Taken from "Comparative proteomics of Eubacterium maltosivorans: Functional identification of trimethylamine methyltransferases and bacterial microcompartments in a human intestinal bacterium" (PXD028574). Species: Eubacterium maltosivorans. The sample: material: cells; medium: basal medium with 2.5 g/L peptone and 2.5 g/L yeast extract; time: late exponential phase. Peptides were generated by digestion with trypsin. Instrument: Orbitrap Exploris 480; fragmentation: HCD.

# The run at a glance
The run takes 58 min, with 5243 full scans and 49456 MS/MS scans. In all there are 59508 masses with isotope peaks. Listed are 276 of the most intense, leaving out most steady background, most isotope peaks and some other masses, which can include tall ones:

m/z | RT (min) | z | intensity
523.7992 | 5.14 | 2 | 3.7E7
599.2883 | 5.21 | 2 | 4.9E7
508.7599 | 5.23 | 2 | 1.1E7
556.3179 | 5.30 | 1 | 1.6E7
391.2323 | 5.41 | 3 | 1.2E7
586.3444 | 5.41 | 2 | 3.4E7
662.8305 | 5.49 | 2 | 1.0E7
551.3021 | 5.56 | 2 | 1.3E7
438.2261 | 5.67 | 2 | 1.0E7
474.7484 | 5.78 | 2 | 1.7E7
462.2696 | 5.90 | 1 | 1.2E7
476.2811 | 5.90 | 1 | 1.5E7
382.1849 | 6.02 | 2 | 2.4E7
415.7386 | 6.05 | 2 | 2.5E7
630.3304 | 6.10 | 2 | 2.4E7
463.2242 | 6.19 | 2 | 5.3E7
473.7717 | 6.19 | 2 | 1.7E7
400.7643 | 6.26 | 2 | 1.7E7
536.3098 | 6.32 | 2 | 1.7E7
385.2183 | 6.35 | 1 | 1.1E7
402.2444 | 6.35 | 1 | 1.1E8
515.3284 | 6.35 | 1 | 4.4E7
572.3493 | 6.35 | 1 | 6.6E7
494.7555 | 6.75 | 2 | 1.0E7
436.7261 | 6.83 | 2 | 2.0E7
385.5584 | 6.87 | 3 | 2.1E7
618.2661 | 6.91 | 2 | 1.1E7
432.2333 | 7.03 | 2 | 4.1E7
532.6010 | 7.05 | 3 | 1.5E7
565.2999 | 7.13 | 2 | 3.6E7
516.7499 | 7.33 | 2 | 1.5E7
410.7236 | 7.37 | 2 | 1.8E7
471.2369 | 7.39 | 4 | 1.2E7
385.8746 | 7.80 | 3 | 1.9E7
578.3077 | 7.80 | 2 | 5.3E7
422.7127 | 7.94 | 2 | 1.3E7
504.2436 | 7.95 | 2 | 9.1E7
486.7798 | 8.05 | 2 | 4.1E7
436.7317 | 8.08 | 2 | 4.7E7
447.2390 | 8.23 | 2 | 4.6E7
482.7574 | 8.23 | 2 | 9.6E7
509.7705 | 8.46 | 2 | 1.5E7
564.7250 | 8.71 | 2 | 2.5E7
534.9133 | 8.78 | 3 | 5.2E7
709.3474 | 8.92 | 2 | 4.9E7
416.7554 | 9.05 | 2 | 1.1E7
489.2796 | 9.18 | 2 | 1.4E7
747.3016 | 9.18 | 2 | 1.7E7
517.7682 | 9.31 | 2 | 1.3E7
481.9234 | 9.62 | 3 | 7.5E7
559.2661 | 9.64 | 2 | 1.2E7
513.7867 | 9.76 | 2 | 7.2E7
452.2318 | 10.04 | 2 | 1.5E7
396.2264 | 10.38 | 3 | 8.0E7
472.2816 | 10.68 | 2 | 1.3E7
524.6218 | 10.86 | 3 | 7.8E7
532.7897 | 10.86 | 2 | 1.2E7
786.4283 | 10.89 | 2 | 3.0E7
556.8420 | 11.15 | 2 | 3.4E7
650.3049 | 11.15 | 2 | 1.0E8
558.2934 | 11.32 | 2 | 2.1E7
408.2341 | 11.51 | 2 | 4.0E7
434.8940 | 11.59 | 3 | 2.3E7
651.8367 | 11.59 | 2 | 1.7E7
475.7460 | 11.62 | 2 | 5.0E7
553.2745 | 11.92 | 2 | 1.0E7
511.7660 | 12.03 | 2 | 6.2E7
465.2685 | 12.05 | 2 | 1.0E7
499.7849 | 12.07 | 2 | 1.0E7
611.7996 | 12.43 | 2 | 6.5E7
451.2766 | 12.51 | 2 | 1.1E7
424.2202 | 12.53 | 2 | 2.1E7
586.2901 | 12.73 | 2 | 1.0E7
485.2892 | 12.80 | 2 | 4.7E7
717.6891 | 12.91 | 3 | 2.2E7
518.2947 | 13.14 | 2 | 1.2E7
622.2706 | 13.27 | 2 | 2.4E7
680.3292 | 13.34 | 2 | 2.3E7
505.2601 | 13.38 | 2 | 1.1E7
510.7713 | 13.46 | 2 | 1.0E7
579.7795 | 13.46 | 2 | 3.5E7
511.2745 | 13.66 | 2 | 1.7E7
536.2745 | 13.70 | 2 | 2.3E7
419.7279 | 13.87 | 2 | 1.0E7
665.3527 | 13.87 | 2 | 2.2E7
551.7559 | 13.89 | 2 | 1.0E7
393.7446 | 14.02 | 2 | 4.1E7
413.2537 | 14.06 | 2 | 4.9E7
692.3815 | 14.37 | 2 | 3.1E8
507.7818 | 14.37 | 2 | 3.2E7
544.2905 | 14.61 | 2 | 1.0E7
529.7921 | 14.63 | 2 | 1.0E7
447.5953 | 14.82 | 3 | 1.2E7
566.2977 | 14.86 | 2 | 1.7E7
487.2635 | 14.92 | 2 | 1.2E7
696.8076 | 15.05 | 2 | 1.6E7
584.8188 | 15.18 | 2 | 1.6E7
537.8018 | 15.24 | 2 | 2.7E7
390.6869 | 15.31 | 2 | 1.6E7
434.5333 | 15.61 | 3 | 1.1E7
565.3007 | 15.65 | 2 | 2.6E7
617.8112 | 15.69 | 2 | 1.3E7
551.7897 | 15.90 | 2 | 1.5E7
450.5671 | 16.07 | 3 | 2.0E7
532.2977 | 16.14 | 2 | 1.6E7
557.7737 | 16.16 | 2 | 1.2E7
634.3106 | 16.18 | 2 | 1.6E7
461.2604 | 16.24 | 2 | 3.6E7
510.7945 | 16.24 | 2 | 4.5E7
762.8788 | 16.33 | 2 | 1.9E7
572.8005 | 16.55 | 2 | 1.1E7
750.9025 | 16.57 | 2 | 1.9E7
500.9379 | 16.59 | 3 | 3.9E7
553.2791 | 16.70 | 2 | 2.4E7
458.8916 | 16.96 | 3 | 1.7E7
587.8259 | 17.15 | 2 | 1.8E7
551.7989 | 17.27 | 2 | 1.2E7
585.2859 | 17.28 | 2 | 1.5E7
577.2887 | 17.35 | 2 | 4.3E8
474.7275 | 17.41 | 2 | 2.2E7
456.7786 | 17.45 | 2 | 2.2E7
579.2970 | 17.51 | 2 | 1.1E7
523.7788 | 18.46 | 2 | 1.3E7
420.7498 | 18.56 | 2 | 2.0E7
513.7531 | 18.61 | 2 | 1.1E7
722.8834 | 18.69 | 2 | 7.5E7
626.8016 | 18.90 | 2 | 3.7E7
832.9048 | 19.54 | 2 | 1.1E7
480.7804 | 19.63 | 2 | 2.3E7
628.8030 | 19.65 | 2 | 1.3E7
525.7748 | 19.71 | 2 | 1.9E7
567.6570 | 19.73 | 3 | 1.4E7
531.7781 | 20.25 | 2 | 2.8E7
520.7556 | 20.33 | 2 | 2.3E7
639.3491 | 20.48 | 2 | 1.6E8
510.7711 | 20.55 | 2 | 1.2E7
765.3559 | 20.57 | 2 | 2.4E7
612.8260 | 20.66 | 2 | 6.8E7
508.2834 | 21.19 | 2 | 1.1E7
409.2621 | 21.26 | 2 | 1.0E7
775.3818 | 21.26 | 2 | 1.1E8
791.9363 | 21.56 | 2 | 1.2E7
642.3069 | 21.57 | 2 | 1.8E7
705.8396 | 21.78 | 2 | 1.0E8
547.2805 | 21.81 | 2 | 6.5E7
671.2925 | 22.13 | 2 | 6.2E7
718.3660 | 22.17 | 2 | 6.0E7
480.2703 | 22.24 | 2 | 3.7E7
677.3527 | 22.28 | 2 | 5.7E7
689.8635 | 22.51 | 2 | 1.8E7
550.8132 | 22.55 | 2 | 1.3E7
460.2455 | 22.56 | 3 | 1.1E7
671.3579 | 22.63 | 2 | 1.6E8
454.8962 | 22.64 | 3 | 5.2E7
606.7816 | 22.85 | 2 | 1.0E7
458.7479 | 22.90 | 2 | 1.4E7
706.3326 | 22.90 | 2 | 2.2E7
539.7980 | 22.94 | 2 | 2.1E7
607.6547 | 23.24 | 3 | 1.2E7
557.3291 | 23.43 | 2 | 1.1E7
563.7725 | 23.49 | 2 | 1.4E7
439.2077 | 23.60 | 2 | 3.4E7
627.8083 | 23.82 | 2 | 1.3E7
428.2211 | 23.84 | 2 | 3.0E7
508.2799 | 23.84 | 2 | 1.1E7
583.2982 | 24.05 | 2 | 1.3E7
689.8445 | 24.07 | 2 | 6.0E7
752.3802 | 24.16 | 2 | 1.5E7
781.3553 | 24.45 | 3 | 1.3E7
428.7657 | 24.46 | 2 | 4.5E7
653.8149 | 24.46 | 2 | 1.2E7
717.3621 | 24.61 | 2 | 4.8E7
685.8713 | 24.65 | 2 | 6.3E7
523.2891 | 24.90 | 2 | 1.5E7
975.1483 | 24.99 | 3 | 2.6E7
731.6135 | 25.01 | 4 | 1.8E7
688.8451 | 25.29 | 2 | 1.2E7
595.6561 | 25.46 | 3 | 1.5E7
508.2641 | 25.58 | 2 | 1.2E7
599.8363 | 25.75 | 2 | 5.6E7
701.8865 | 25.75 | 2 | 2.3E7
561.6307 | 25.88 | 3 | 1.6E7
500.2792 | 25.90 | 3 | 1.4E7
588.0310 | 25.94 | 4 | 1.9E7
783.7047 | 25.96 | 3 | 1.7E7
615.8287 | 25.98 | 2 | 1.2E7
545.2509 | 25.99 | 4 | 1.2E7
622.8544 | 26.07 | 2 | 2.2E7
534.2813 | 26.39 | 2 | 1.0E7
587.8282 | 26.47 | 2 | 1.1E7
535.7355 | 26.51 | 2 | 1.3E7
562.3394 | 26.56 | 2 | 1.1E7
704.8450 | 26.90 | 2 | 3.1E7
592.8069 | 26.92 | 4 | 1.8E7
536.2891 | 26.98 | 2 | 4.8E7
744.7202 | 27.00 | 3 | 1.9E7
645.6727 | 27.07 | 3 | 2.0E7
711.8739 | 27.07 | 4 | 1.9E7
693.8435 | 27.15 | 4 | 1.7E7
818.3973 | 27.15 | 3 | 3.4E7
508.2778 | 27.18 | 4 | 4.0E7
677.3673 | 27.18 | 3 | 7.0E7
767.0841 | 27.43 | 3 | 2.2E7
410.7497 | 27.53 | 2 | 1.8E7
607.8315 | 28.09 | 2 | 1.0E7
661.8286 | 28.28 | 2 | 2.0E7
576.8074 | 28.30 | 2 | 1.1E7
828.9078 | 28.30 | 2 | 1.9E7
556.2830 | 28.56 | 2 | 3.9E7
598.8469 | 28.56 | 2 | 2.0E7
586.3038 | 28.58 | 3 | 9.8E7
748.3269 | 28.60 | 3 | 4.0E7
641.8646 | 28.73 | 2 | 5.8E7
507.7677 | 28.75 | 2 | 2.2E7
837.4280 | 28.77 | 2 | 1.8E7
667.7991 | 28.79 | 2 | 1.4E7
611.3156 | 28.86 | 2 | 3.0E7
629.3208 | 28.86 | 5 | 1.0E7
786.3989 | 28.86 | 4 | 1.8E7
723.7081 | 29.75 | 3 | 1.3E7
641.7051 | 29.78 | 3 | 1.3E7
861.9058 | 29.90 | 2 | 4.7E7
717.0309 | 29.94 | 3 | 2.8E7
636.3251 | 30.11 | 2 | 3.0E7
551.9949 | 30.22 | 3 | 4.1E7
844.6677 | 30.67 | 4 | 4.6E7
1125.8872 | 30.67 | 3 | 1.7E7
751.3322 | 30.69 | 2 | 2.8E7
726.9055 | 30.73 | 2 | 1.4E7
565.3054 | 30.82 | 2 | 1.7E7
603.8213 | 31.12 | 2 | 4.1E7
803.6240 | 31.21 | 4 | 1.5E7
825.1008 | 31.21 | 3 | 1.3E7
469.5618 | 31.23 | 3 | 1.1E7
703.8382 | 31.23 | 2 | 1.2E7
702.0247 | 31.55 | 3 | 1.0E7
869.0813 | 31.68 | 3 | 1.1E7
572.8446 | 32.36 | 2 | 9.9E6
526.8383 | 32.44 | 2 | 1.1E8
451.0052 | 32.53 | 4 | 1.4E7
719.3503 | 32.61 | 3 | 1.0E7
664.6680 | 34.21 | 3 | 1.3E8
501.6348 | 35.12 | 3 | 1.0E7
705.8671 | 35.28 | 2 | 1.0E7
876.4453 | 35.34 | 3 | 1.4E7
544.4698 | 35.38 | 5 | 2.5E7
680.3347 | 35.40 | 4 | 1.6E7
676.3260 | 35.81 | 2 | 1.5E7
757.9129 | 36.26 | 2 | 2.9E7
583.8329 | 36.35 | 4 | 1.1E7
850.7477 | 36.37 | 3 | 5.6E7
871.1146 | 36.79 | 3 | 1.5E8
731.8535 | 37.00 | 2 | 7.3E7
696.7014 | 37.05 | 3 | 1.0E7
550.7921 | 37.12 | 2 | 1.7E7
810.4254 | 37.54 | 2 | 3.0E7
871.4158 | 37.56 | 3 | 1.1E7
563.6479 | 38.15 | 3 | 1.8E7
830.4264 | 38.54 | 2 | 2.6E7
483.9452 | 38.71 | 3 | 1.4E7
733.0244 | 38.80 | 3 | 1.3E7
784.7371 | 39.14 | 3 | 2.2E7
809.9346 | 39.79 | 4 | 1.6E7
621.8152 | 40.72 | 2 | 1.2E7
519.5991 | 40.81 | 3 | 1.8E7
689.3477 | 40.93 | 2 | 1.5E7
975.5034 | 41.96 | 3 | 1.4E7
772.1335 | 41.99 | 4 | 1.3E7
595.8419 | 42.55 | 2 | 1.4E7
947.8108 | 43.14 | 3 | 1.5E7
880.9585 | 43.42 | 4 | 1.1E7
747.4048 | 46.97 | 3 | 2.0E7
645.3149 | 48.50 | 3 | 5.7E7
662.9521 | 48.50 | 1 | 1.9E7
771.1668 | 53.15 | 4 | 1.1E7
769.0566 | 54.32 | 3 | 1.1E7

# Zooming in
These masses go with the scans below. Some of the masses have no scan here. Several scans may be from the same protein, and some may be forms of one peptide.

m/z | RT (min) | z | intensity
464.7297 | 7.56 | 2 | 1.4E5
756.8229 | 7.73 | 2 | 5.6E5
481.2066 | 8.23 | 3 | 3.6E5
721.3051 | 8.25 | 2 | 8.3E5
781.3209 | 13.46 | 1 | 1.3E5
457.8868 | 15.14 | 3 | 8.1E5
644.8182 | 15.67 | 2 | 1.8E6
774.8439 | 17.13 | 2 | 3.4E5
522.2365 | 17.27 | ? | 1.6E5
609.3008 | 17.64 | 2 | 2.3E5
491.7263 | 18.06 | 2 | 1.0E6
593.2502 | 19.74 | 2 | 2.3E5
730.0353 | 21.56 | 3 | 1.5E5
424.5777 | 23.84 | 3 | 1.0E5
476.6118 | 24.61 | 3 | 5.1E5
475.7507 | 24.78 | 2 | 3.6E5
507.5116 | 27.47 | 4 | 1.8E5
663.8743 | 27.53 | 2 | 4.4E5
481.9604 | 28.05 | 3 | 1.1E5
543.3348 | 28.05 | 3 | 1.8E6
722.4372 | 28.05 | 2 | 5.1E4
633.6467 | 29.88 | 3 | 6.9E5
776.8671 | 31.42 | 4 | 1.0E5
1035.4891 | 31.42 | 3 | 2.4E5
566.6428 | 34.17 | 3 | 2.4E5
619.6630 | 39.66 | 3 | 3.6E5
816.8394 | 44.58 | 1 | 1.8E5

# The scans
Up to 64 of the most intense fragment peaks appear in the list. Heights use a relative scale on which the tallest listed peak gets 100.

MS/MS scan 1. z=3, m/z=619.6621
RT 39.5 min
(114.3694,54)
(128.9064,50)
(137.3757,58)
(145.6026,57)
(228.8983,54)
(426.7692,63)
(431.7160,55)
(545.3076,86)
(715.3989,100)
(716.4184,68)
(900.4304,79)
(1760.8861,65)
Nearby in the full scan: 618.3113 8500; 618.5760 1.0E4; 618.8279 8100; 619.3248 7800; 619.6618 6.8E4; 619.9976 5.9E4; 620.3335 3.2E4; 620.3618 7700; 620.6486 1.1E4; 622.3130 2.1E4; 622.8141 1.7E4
Peaks accounted for: 715.3989 = y7+, 545.3076 = y5+, 900.4304 = b9+
Top candidate: DTGEKVQAALEGIAEAVR
Confidence: possible, 60%
Source protein: Proline--tRNA ligase (proS, A0A4P9CCC4), if the peptide is right

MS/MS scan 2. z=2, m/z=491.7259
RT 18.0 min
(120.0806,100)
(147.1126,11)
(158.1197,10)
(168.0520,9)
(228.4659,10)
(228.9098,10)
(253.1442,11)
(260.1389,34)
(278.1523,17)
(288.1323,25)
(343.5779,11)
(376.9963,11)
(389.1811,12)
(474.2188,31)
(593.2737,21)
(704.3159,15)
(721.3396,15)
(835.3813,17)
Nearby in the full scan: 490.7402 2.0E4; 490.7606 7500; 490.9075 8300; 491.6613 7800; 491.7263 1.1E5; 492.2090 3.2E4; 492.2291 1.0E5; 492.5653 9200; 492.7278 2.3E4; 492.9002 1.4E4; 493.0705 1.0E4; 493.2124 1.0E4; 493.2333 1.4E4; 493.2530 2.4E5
Peaks accounted for: 120.0806 = immonium F, 288.1323 = y4-H2O++, 593.2737 = y4+, 278.1523 = y2+, 835.3813 = y6+, 721.3396 = y5+, 704.3159 = y5-NH3+, 389.1811 = y3-H2O+, 147.1126 = y1+
Top candidate: FNQWEMK
Confidence: confident, 99%
Source protein: Proline--tRNA ligase (proS, A0A4P9CCC4)

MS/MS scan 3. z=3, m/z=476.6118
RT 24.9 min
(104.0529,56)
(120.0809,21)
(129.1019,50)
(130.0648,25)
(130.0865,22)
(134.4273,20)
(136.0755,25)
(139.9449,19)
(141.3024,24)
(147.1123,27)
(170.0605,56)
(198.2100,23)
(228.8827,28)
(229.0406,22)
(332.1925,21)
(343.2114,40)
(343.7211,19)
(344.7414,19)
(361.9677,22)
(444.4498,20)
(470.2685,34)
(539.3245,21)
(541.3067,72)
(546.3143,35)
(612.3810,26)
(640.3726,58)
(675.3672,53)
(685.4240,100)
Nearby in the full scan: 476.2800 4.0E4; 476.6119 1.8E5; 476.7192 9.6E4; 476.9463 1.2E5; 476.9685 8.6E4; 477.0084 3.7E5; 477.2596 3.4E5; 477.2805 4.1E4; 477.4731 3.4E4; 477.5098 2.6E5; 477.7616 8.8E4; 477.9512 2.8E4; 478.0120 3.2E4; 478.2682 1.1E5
Peaks accounted for: 541.3067 = b5+, 640.3726 = b6+, 675.3672 = y6+, 129.1019 = y1-H2O+, 546.3143 = y5+, 470.2685 = b4+, 147.1123 = y1+, 612.3810 = a6+, 130.0865 = y1-NH3+, 332.1925 = y3+
Top candidate: RLAEAVIETIGQK
Confidence: confident, 99%
Source protein: Class II aldolase/adducin family protein (CPZ25_015175, A0A4P9CCZ1)

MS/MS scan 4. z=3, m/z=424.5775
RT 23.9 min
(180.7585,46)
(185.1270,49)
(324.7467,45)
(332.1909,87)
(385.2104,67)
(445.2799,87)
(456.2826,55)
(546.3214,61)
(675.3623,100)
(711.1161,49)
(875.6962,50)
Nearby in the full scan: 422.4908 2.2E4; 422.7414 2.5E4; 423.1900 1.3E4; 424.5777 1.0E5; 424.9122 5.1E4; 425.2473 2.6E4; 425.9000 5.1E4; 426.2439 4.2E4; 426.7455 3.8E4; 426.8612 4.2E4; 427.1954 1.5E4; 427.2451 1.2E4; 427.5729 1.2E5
Relative to scan 3, this peptide measures about 156.10 Da lighter. Recurring here: that scan's y3+, y5+ and y6+. Shifted by that mass: that scan's b5+ to 385.2104 (b4+ here).
Peaks accounted for: 675.3623 = y6+, 332.1909 = y3+, 385.2104 = b4+, 546.3214 = y5+, 185.1270 = b2+
Top candidate: LAEAVIETIGQK
Confidence: confident, 99%
Source protein: Class II aldolase/adducin family protein (CPZ25_015175, A0A4P9CCZ1)

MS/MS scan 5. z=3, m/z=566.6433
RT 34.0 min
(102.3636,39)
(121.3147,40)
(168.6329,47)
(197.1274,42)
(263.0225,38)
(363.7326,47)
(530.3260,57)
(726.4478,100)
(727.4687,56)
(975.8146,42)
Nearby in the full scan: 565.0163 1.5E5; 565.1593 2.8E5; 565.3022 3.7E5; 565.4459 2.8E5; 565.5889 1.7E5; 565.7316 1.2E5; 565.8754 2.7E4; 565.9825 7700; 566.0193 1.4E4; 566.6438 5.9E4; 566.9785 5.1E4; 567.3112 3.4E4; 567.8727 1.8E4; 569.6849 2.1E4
Peaks accounted for: 726.4478 = y7+, 530.3260 = y5+, 363.7326 = y7++, 197.1274 = PV internal
Top candidate: EVAEDIMAIPVVVGQK
Confidence: possible, 60%
Source protein: Proline--tRNA ligase (proS, A0A4P9CCC4), if the peptide is right

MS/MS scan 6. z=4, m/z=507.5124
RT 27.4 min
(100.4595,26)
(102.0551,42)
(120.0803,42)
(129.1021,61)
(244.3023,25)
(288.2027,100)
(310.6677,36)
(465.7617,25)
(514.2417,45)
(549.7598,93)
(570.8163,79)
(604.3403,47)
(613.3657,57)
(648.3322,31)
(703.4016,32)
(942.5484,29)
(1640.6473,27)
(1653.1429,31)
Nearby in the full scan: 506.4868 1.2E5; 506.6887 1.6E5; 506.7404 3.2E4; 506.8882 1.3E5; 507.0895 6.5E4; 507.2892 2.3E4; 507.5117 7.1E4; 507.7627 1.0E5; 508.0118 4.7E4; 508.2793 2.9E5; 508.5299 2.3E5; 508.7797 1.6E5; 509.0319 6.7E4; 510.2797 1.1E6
Peaks accounted for: 549.7598 = b10++, 129.1021 = y1-H2O+, 604.3403 = y5+, 514.2417 = b9++, 120.0803 = immonium F, 102.0551 = immonium E, 703.4016 = y6+
Top candidate: KEAEHVEGFAPEVAWVTK
Confidence: possible, 60%
Source protein: Proline--tRNA ligase (proS, A0A4P9CCC4), if the peptide is right

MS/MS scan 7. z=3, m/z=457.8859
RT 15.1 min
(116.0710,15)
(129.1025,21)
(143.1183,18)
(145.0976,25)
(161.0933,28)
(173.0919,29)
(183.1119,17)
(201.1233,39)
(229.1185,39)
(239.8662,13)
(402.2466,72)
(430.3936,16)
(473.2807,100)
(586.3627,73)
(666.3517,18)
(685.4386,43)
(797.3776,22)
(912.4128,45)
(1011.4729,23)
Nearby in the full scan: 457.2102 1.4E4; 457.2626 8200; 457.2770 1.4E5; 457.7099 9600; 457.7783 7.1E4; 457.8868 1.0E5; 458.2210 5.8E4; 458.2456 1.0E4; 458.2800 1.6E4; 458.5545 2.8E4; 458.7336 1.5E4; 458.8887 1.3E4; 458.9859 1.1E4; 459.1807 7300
Peaks accounted for: 912.4128 = y7+, 161.0933 = a2+, 1011.4729 = y8+, 797.3776 = y6+, 129.1025 = y1-H2O+, 666.3517 = y5+
Top candidate: TSTAVDMDEFKK
Confidence: probable, 90%
Source protein: Proline--tRNA ligase (proS, A0A4P9CCC4)
Probable co-eluting peptide: EVVLAGAVR (2+, m/z 457.28): 229.1185 = b2+, 402.2466 = y4+, 473.2807 = y5+, 586.3627 = y6+, 685.4386 = y7+

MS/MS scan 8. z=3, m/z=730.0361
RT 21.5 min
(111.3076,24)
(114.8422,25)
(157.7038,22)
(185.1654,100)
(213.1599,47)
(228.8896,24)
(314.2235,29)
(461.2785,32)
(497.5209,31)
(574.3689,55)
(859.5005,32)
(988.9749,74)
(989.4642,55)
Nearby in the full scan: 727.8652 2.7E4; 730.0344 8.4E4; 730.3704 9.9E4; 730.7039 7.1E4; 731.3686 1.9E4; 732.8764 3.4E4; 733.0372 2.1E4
Peaks accounted for: 185.1654 = a2+, 574.3689 = y5+, 213.1599 = b2+, 859.5005 = y8+, 461.2785 = y4+
Top candidate: VIYMEDKYADTDAVIASKR
Confidence: possible, 60%
Source protein: Cytidine deaminase (CPZ25_000190, A0A4P9C3K7), if the peptide is right

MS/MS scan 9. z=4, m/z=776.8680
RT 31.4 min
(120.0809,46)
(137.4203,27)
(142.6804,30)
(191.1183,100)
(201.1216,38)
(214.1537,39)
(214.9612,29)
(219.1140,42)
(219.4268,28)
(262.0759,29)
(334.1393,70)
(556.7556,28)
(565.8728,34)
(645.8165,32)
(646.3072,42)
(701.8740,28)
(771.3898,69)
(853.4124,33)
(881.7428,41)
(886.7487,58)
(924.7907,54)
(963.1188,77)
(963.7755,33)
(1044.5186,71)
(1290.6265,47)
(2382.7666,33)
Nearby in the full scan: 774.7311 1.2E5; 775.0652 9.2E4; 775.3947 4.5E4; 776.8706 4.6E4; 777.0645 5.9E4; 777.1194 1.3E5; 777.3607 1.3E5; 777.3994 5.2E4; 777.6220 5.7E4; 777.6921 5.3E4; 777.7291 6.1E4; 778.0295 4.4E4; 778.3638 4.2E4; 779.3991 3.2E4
Peaks accounted for: 191.1183 = a2+, 334.1393 = b3+, 886.7487 = y22+++, 1290.6265 = y11+, 120.0809 = immonium F, 219.1140 = b2+, 881.7428 = b22+++, 645.8165 = y11++
Top candidate: AFDITYLDRNNEQAYPYHTSWGVSTR
Confidence: possible, 60%
Source protein: Proline--tRNA ligase (proS, A0A4P9CCC4), if the peptide is right

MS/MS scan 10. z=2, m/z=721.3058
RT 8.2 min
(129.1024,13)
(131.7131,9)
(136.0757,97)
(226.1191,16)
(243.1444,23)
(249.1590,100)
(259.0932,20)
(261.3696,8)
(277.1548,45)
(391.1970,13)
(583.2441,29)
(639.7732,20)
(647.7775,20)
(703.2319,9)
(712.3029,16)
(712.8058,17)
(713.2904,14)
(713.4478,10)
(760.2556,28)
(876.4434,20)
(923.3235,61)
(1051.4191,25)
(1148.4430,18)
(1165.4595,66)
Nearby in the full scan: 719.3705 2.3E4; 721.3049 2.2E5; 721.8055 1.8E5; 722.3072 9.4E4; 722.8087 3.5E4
Peaks accounted for: 249.1590 = a2+, 136.0757 = immonium Y, 1165.4595 = y10+, 923.3235 = y8+, 277.1548 = b2+, 583.2441 = y10++, 760.2556 = y7+, 1051.4191 = y9+, 243.1444 = NK internal, 639.7732 = y11++, 647.7775 = b11++, 259.0932 = y2-H2O+, 876.4434 = b7+, 1148.4430 = y10-NH3+, 712.8058 = precursor-NH3++, 712.3029 = precursor-H2O++, 391.1970 = b3+, 703.2319 = y6+
Top candidate: YLNKYGHEGCEE
Confidence: confident, 99%
Source protein: Class II aldolase/adducin family protein (CPZ25_015175, A0A4P9CCZ1)

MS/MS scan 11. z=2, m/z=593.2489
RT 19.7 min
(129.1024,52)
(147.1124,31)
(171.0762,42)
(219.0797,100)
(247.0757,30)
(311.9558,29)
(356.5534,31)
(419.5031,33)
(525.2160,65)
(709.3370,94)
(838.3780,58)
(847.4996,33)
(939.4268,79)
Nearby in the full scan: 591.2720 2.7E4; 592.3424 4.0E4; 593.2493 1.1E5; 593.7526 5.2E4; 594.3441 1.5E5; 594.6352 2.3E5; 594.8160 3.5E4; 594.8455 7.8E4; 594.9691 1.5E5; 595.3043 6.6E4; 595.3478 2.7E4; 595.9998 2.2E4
Peaks accounted for: 219.0797 = a2+, 709.3370 = y6+, 939.4268 = y8+, 525.2160 = y4+, 838.3780 = y7+, 129.1024 = y1-H2O+, 147.1124 = y1+, 247.0757 = b2+
Top candidate: DMTEALTC(pam)CK
Confidence: likely, 70%
Source protein: Class II aldolase/adducin family protein (CPZ25_015175, A0A4P9CCZ1), if the peptide is right

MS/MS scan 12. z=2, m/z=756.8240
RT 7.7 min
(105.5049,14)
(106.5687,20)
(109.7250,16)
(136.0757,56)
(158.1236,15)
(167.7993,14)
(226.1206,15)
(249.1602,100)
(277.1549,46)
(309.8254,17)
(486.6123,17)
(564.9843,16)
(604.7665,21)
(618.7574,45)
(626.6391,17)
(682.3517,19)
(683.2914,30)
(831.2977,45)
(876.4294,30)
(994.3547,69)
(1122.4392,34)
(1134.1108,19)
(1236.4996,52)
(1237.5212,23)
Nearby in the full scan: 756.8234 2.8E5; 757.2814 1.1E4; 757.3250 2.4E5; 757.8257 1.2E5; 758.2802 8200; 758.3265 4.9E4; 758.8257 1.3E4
Relative to scan 10, this peptide measures about 71.04 Da heavier. The peaks in common include that scan's b2+ and b7+. Shifted by that mass, divided by the ion's charge: scan 10's b11++ to 683.2914, y7+ to 831.2977, y8+ to 994.3547, y9+ to 1122.4392, y10+ to 1236.4996.
Peaks accounted for: 249.1602 = a2+, 994.3547 = y8+, 136.0757 = immonium Y, 1236.4996 = y10+, 277.1549 = b2+, 618.7574 = y10++, 831.2977 = y7+, 1122.4392 = y9+, 876.4294 = b7+, 683.2914 = b11++, 682.3517 = b5+
Top candidate: YLNKYGHEGC(pam)EE
Confidence: likely, 70%
Source protein: Class II aldolase/adducin family protein (CPZ25_015175, A0A4P9CCZ1), if the peptide is right

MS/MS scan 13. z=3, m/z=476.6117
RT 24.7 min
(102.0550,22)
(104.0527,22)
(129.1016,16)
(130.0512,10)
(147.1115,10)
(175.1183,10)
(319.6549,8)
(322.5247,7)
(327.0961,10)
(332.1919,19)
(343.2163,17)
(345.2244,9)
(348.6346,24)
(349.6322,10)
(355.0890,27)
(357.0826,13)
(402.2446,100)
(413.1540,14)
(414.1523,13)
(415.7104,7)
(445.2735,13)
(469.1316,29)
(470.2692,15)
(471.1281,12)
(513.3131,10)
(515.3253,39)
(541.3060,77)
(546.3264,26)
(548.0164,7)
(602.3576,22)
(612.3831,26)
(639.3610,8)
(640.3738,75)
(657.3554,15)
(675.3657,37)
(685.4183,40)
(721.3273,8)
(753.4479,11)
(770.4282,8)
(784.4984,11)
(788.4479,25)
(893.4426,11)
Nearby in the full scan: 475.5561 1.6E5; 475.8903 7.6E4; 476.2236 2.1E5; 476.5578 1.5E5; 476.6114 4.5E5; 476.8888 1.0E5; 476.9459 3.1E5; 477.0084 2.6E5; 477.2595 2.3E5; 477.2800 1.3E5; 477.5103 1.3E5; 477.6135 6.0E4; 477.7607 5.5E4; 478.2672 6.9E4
The same precursor as scan 3 and at about the same time. The peaks in common include scan 3's b4+, b5+, b6+, y1+, y3+, y5+ and y6+.
Peaks accounted for: 541.3060 = b5+, 640.3738 = b6+, 675.3657 = y6+, 546.3264 = y5+, 612.3831 = a6+, 788.4479 = y7+, 102.0550 = immonium E, 332.1919 = y3+, 129.1016 = y1-H2O+, 470.2692 = b4+, 657.3554 = y6-H2O+, 445.2735 = y4+, 753.4479 = b7+, 513.3131 = a5+, 147.1115 = y1+, 770.4282 = y7-H2O+
Top candidate: RLAEAVIETIGQK
Confidence: confident, 99%
Source protein: Class II aldolase/adducin family protein (CPZ25_015175, A0A4P9CCZ1)

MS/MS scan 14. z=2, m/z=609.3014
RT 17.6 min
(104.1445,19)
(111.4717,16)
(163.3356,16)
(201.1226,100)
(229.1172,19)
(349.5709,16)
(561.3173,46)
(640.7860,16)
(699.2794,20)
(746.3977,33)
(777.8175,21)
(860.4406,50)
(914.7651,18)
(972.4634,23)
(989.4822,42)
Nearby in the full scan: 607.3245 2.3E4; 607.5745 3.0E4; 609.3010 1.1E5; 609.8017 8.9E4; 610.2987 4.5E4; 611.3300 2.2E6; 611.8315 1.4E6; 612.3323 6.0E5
Peaks accounted for: 201.1226 = a2+, 860.4406 = y8+, 561.3173 = y5+, 989.4822 = y9+, 746.3977 = y7+, 229.1172 = b2+
Top candidate: DIENGQCVLAR
Confidence: confident, 99%
Source protein: Proline--tRNA ligase (proS, A0A4P9CCC4)

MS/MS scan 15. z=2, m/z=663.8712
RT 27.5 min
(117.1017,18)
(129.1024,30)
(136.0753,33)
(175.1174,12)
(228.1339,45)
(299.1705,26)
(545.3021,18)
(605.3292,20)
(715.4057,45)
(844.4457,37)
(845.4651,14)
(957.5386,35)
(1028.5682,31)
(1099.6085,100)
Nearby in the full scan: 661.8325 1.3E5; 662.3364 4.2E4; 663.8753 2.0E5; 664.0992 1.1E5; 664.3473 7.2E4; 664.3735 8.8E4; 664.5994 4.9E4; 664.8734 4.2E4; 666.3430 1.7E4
Peaks accounted for: 1099.6085 = y11+, 228.1339 = b2+, 715.4057 = y7+, 844.4457 = y8+, 957.5386 = y9+, 1028.5682 = y10+, 299.1705 = b3+, 605.3292 = y12-H2O++, 545.3021 = y5+, 175.1174 = y1+
Top candidate: VQAALEGIAEAVR
Confidence: confident, 99%
Source protein: Proline--tRNA ligase (proS, A0A4P9CCC4)

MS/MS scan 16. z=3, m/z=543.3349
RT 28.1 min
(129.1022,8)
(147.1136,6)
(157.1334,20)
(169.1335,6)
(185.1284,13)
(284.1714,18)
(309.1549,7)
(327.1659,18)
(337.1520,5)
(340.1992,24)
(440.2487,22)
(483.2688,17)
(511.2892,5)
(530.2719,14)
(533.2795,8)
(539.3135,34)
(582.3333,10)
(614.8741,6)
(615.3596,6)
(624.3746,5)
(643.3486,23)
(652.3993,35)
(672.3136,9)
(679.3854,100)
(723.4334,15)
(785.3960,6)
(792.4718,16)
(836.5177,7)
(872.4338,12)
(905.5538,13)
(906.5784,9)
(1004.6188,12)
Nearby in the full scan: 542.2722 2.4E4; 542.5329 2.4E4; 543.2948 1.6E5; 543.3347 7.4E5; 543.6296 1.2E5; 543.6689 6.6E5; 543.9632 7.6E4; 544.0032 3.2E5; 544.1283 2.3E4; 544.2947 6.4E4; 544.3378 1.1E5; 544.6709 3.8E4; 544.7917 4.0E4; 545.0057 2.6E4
Peaks accounted for: 679.3854 = y6+, 652.3993 = PTQLVI internal, 340.1992 = y6++, 440.2487 = PTQL internal, 157.1334 = a2+, 327.1659 = PTQ internal, 284.1714 = y2+, 483.2688 = y4+, 792.4718 = y7+, 723.4334 = b7+, 905.5538 = y8+, 185.1284 = b2+, 1004.6188 = y9+, 582.3333 = y5+, 533.2795 = PVAQH internal, 129.1022 = y1-H2O+, 309.1549 = PTQ-H2O internal, 836.5177 = b8+, 614.8741 = y11-NH3++, 147.1136 = y1+, 511.2892 = b5+, 624.3746 = b6+
Top candidate: IAPTQLVIIPVAQHK
Confidence: confident, 99%
Source protein: Proline--tRNA ligase (proS, A0A4P9CCC4)

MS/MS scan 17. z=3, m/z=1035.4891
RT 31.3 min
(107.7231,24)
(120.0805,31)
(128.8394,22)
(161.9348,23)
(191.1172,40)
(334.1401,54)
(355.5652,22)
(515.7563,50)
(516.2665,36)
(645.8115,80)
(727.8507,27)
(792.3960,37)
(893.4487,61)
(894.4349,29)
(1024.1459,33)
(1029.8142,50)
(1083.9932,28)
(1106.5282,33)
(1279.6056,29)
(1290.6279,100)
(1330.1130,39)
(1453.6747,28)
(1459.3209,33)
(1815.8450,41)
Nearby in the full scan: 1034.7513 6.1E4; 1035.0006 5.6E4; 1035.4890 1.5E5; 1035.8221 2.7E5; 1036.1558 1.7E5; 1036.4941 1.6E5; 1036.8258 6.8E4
Peaks accounted for: 1290.6279 = y11+, 645.8115 = y11++, 893.4487 = y8+, 334.1401 = b3+, 1029.8142 = precursor-NH3+++, 515.7563 = y9++, 191.1172 = a2+, 792.3960 = y7+, 1106.5282 = b18++, 120.0805 = immonium F, 1453.6747 = y12+
Top candidate: AFDITYLDRNNEQAYPYHTSWGVSTR
Confidence: possible, 60%
Source protein: Proline--tRNA ligase (proS, A0A4P9CCC4), if the peptide is right

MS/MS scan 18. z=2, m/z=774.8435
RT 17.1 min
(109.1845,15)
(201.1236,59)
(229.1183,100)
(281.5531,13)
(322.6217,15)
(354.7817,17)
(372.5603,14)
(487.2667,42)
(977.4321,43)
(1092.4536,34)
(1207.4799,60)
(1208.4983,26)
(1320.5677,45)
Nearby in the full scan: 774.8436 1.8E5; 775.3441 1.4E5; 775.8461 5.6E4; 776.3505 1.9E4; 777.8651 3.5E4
Peaks accounted for: 229.1183 = b2+, 1207.4799 = y11+, 201.1236 = a2+, 1320.5677 = y12+, 977.4321 = y9+, 487.2667 = y4+, 1092.4536 = y10+
Top candidate: VELDDSDSNSPGWK
Confidence: probable, 90%
Source protein: Proline--tRNA ligase (proS, A0A4P9CCC4)

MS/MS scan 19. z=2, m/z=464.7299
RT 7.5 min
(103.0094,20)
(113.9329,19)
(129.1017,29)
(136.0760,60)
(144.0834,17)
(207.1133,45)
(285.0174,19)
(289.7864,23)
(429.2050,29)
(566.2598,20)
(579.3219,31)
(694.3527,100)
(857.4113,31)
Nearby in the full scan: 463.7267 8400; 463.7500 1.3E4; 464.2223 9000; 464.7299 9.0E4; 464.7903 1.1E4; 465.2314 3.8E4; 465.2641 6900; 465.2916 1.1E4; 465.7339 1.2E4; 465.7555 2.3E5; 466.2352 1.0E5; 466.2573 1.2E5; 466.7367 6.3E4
Peaks accounted for: 694.3527 = y5+, 136.0760 = immonium Y, 207.1133 = a2+, 579.3219 = y4+, 857.4113 = y6+, 429.2050 = y6++, 129.1017 = y1-H2O+
Top candidate: AYDERFK
Confidence: likely, 80%
Source protein: Proline--tRNA ligase (proS, A0A4P9CCC4), if the peptide is right

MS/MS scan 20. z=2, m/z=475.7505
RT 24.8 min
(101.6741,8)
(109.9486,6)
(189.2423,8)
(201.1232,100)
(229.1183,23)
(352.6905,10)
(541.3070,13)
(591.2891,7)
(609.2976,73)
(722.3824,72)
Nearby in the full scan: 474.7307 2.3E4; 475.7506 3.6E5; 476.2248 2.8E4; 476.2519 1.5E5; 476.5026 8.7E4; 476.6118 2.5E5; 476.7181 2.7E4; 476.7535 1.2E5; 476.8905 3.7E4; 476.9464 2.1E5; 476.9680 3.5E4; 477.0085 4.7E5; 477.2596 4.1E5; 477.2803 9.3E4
Peaks accounted for: 201.1232 = a2+, 609.2976 = y5+, 722.3824 = y6+, 229.1183 = b2+, 352.6905 = y6-H2O++, 591.2891 = y5-H2O+
Top candidate: DILGTEFR
Confidence: probable, 90%
Source protein: Proline--tRNA ligase (proS, A0A4P9CCC4)

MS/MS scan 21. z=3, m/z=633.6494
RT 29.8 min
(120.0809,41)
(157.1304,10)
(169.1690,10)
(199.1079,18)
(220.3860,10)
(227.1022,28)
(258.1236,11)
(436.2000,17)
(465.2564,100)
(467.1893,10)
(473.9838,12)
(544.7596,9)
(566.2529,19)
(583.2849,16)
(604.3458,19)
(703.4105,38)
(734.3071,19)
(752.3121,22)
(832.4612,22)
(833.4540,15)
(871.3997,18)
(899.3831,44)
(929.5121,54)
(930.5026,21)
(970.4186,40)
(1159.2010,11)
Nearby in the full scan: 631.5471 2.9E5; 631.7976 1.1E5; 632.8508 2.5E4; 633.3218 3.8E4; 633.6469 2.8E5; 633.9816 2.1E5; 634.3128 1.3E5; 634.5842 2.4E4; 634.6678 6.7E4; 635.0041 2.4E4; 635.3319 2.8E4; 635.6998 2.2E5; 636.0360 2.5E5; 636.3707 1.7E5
Peaks accounted for: 465.2564 = y8++, 929.5121 = y8+, 899.3831 = b8+, 120.0809 = immonium F, 970.4186 = b9+, 703.4105 = y6+, 227.1022 = PE internal, 752.3121 = b7+, 832.4612 = y7+, 734.3071 = b7-H2O+, 566.2529 = b5+, 604.3458 = y5+, 199.1079 = PE-CO internal, 583.2849 = PEVAW internal, 258.1236 = AW internal, 467.1893 = b4+
Top candidate: EAEHVEGFAPEVAWVTK
Confidence: confident, 99%
Source protein: Proline--tRNA ligase (proS, A0A4P9CCC4)

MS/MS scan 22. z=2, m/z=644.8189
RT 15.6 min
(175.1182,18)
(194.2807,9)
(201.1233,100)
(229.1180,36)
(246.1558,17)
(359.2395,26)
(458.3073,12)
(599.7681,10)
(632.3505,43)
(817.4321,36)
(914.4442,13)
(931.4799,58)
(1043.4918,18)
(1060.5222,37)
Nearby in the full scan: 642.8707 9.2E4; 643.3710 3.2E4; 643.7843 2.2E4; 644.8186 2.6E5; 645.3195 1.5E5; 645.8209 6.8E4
Compared with scan 14, the neutral mass is about 71.04 Da heavier. Recurring here: scan 14's b2+. Moved by the same mass: that scan's y5+ to 632.3505, y7+ to 817.4321, y8+ to 931.4799, y9+ to 1060.5222.
Peaks accounted for: 201.1233 = a2+, 931.4799 = y8+, 632.3505 = y5+, 1060.5222 = y9+, 817.4321 = y7+, 229.1180 = b2+, 359.2395 = y3+, 1043.4918 = b9+, 175.1182 = y1+, 246.1558 = y2+, 914.4442 = y8-NH3+, 458.3073 = y4+
Top candidate: DIENGQC(pam)VLAR
Confidence: probable, 90%
Source protein: Proline--tRNA ligase (proS, A0A4P9CCC4)

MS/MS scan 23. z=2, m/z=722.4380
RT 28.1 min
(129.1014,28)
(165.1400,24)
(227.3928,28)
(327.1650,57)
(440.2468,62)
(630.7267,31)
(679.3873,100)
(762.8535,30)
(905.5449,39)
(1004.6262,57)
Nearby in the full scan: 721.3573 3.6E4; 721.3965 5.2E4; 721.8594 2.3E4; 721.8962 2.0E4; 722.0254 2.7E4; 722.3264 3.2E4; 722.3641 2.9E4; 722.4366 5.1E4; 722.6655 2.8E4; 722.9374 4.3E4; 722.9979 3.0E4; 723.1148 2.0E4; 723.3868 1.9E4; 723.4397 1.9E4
Against scan 16, this peptide measures about 184.12 Da lighter. The two peak together, so the shorter may have broken off the longer in the ion source. Shared peaks include scan 16's y6+, y8+ and y9+. Moved by the same mass: scan 16's b5+ to 327.1650 (b3+ here), b6+ to 440.2468 (b4+ here).
Peaks accounted for: 679.3873 = y6+, 440.2468 = b4+, 327.1650 = b3+, 1004.6262 = y9+, 905.5449 = y8+, 129.1014 = y1-H2O+
Top candidate: PTQLVIIPVAQHK
Confidence: probable, 90%
Source protein: Proline--tRNA ligase (proS, A0A4P9CCC4)

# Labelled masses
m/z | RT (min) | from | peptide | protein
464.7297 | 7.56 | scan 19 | AYDERFK (uncertain) | proS, if the peptide is right
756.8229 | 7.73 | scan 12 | YLNKYGHEGC(pam)EE (uncertain) | Class II aldolase/adducin family protein (A0A4P9CCZ1), if the peptide is right
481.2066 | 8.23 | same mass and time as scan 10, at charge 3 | YLNKYGHEGCEE | Class II aldolase/adducin family protein (A0A4P9CCZ1)
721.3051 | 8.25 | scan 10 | YLNKYGHEGCEE | Class II aldolase/adducin family protein (A0A4P9CCZ1)
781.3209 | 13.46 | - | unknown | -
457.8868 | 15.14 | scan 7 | TSTAVDMDEFKK | proS
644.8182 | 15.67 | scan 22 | DIENGQC(pam)VLAR | proS
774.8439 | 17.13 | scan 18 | VELDDSDSNSPGWK | proS
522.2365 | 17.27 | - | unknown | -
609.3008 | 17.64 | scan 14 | DIENGQCVLAR | proS
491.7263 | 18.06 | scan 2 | FNQWEMK | proS
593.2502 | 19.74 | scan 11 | DMTEALTC(pam)CK (uncertain) | Class II aldolase/adducin family protein (A0A4P9CCZ1), if the peptide is right
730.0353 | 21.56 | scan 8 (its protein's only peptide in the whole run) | VIYMEDKYADTDAVIASKR (uncertain) | Cytidine deaminase (A0A4P9C3K7), if the peptide is right (rests on one peptide)
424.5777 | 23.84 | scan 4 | LAEAVIETIGQK | Class II aldolase/adducin family protein (A0A4P9CCZ1)
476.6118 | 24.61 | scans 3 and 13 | RLAEAVIETIGQK | Class II aldolase/adducin family protein (A0A4P9CCZ1)
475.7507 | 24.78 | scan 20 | DILGTEFR | proS
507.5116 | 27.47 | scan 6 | KEAEHVEGFAPEVAWVTK (uncertain) | proS, if the peptide is right
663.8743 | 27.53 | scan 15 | VQAALEGIAEAVR | proS
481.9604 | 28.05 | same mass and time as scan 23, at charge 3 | PTQLVIIPVAQHK | proS
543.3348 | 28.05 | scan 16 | IAPTQLVIIPVAQHK | proS
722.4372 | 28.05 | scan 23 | PTQLVIIPVAQHK | proS
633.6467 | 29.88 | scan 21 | EAEHVEGFAPEVAWVTK | proS
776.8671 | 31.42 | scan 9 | AFDITYLDRNNEQAYPYHTSWGVSTR (uncertain) | proS, if the peptide is right
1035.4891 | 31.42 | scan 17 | AFDITYLDRNNEQAYPYHTSWGVSTR (uncertain) | proS, if the peptide is right
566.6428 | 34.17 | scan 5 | EVAEDIMAIPVVVGQK (uncertain) | proS, if the peptide is right
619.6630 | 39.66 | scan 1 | DTGEKVQAALEGIAEAVR (uncertain) | proS, if the peptide is right
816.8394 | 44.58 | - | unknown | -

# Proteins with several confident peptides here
- Scans 2, 7, 14, 15, 16, 18, 20, 21, 22 and 23: 9 peptides of Proline--tRNA ligase (proS, A0A4P9CCC4). These scans cover residues 85-101, 290-304, 316-344, 356-366, 373-385 and 407-418 of its 483 residues. Scans 1, 5, 6, 9, 17 and 19 may belong here too.
- Scans 3, 4, 10 and 13: 3 peptides of Class II aldolase/adducin family protein (CPZ25_015175, A0A4P9CCZ1). These scans cover residues 139-151 and 209-220 of its 220 residues. Scans 11 and 12 may belong here too.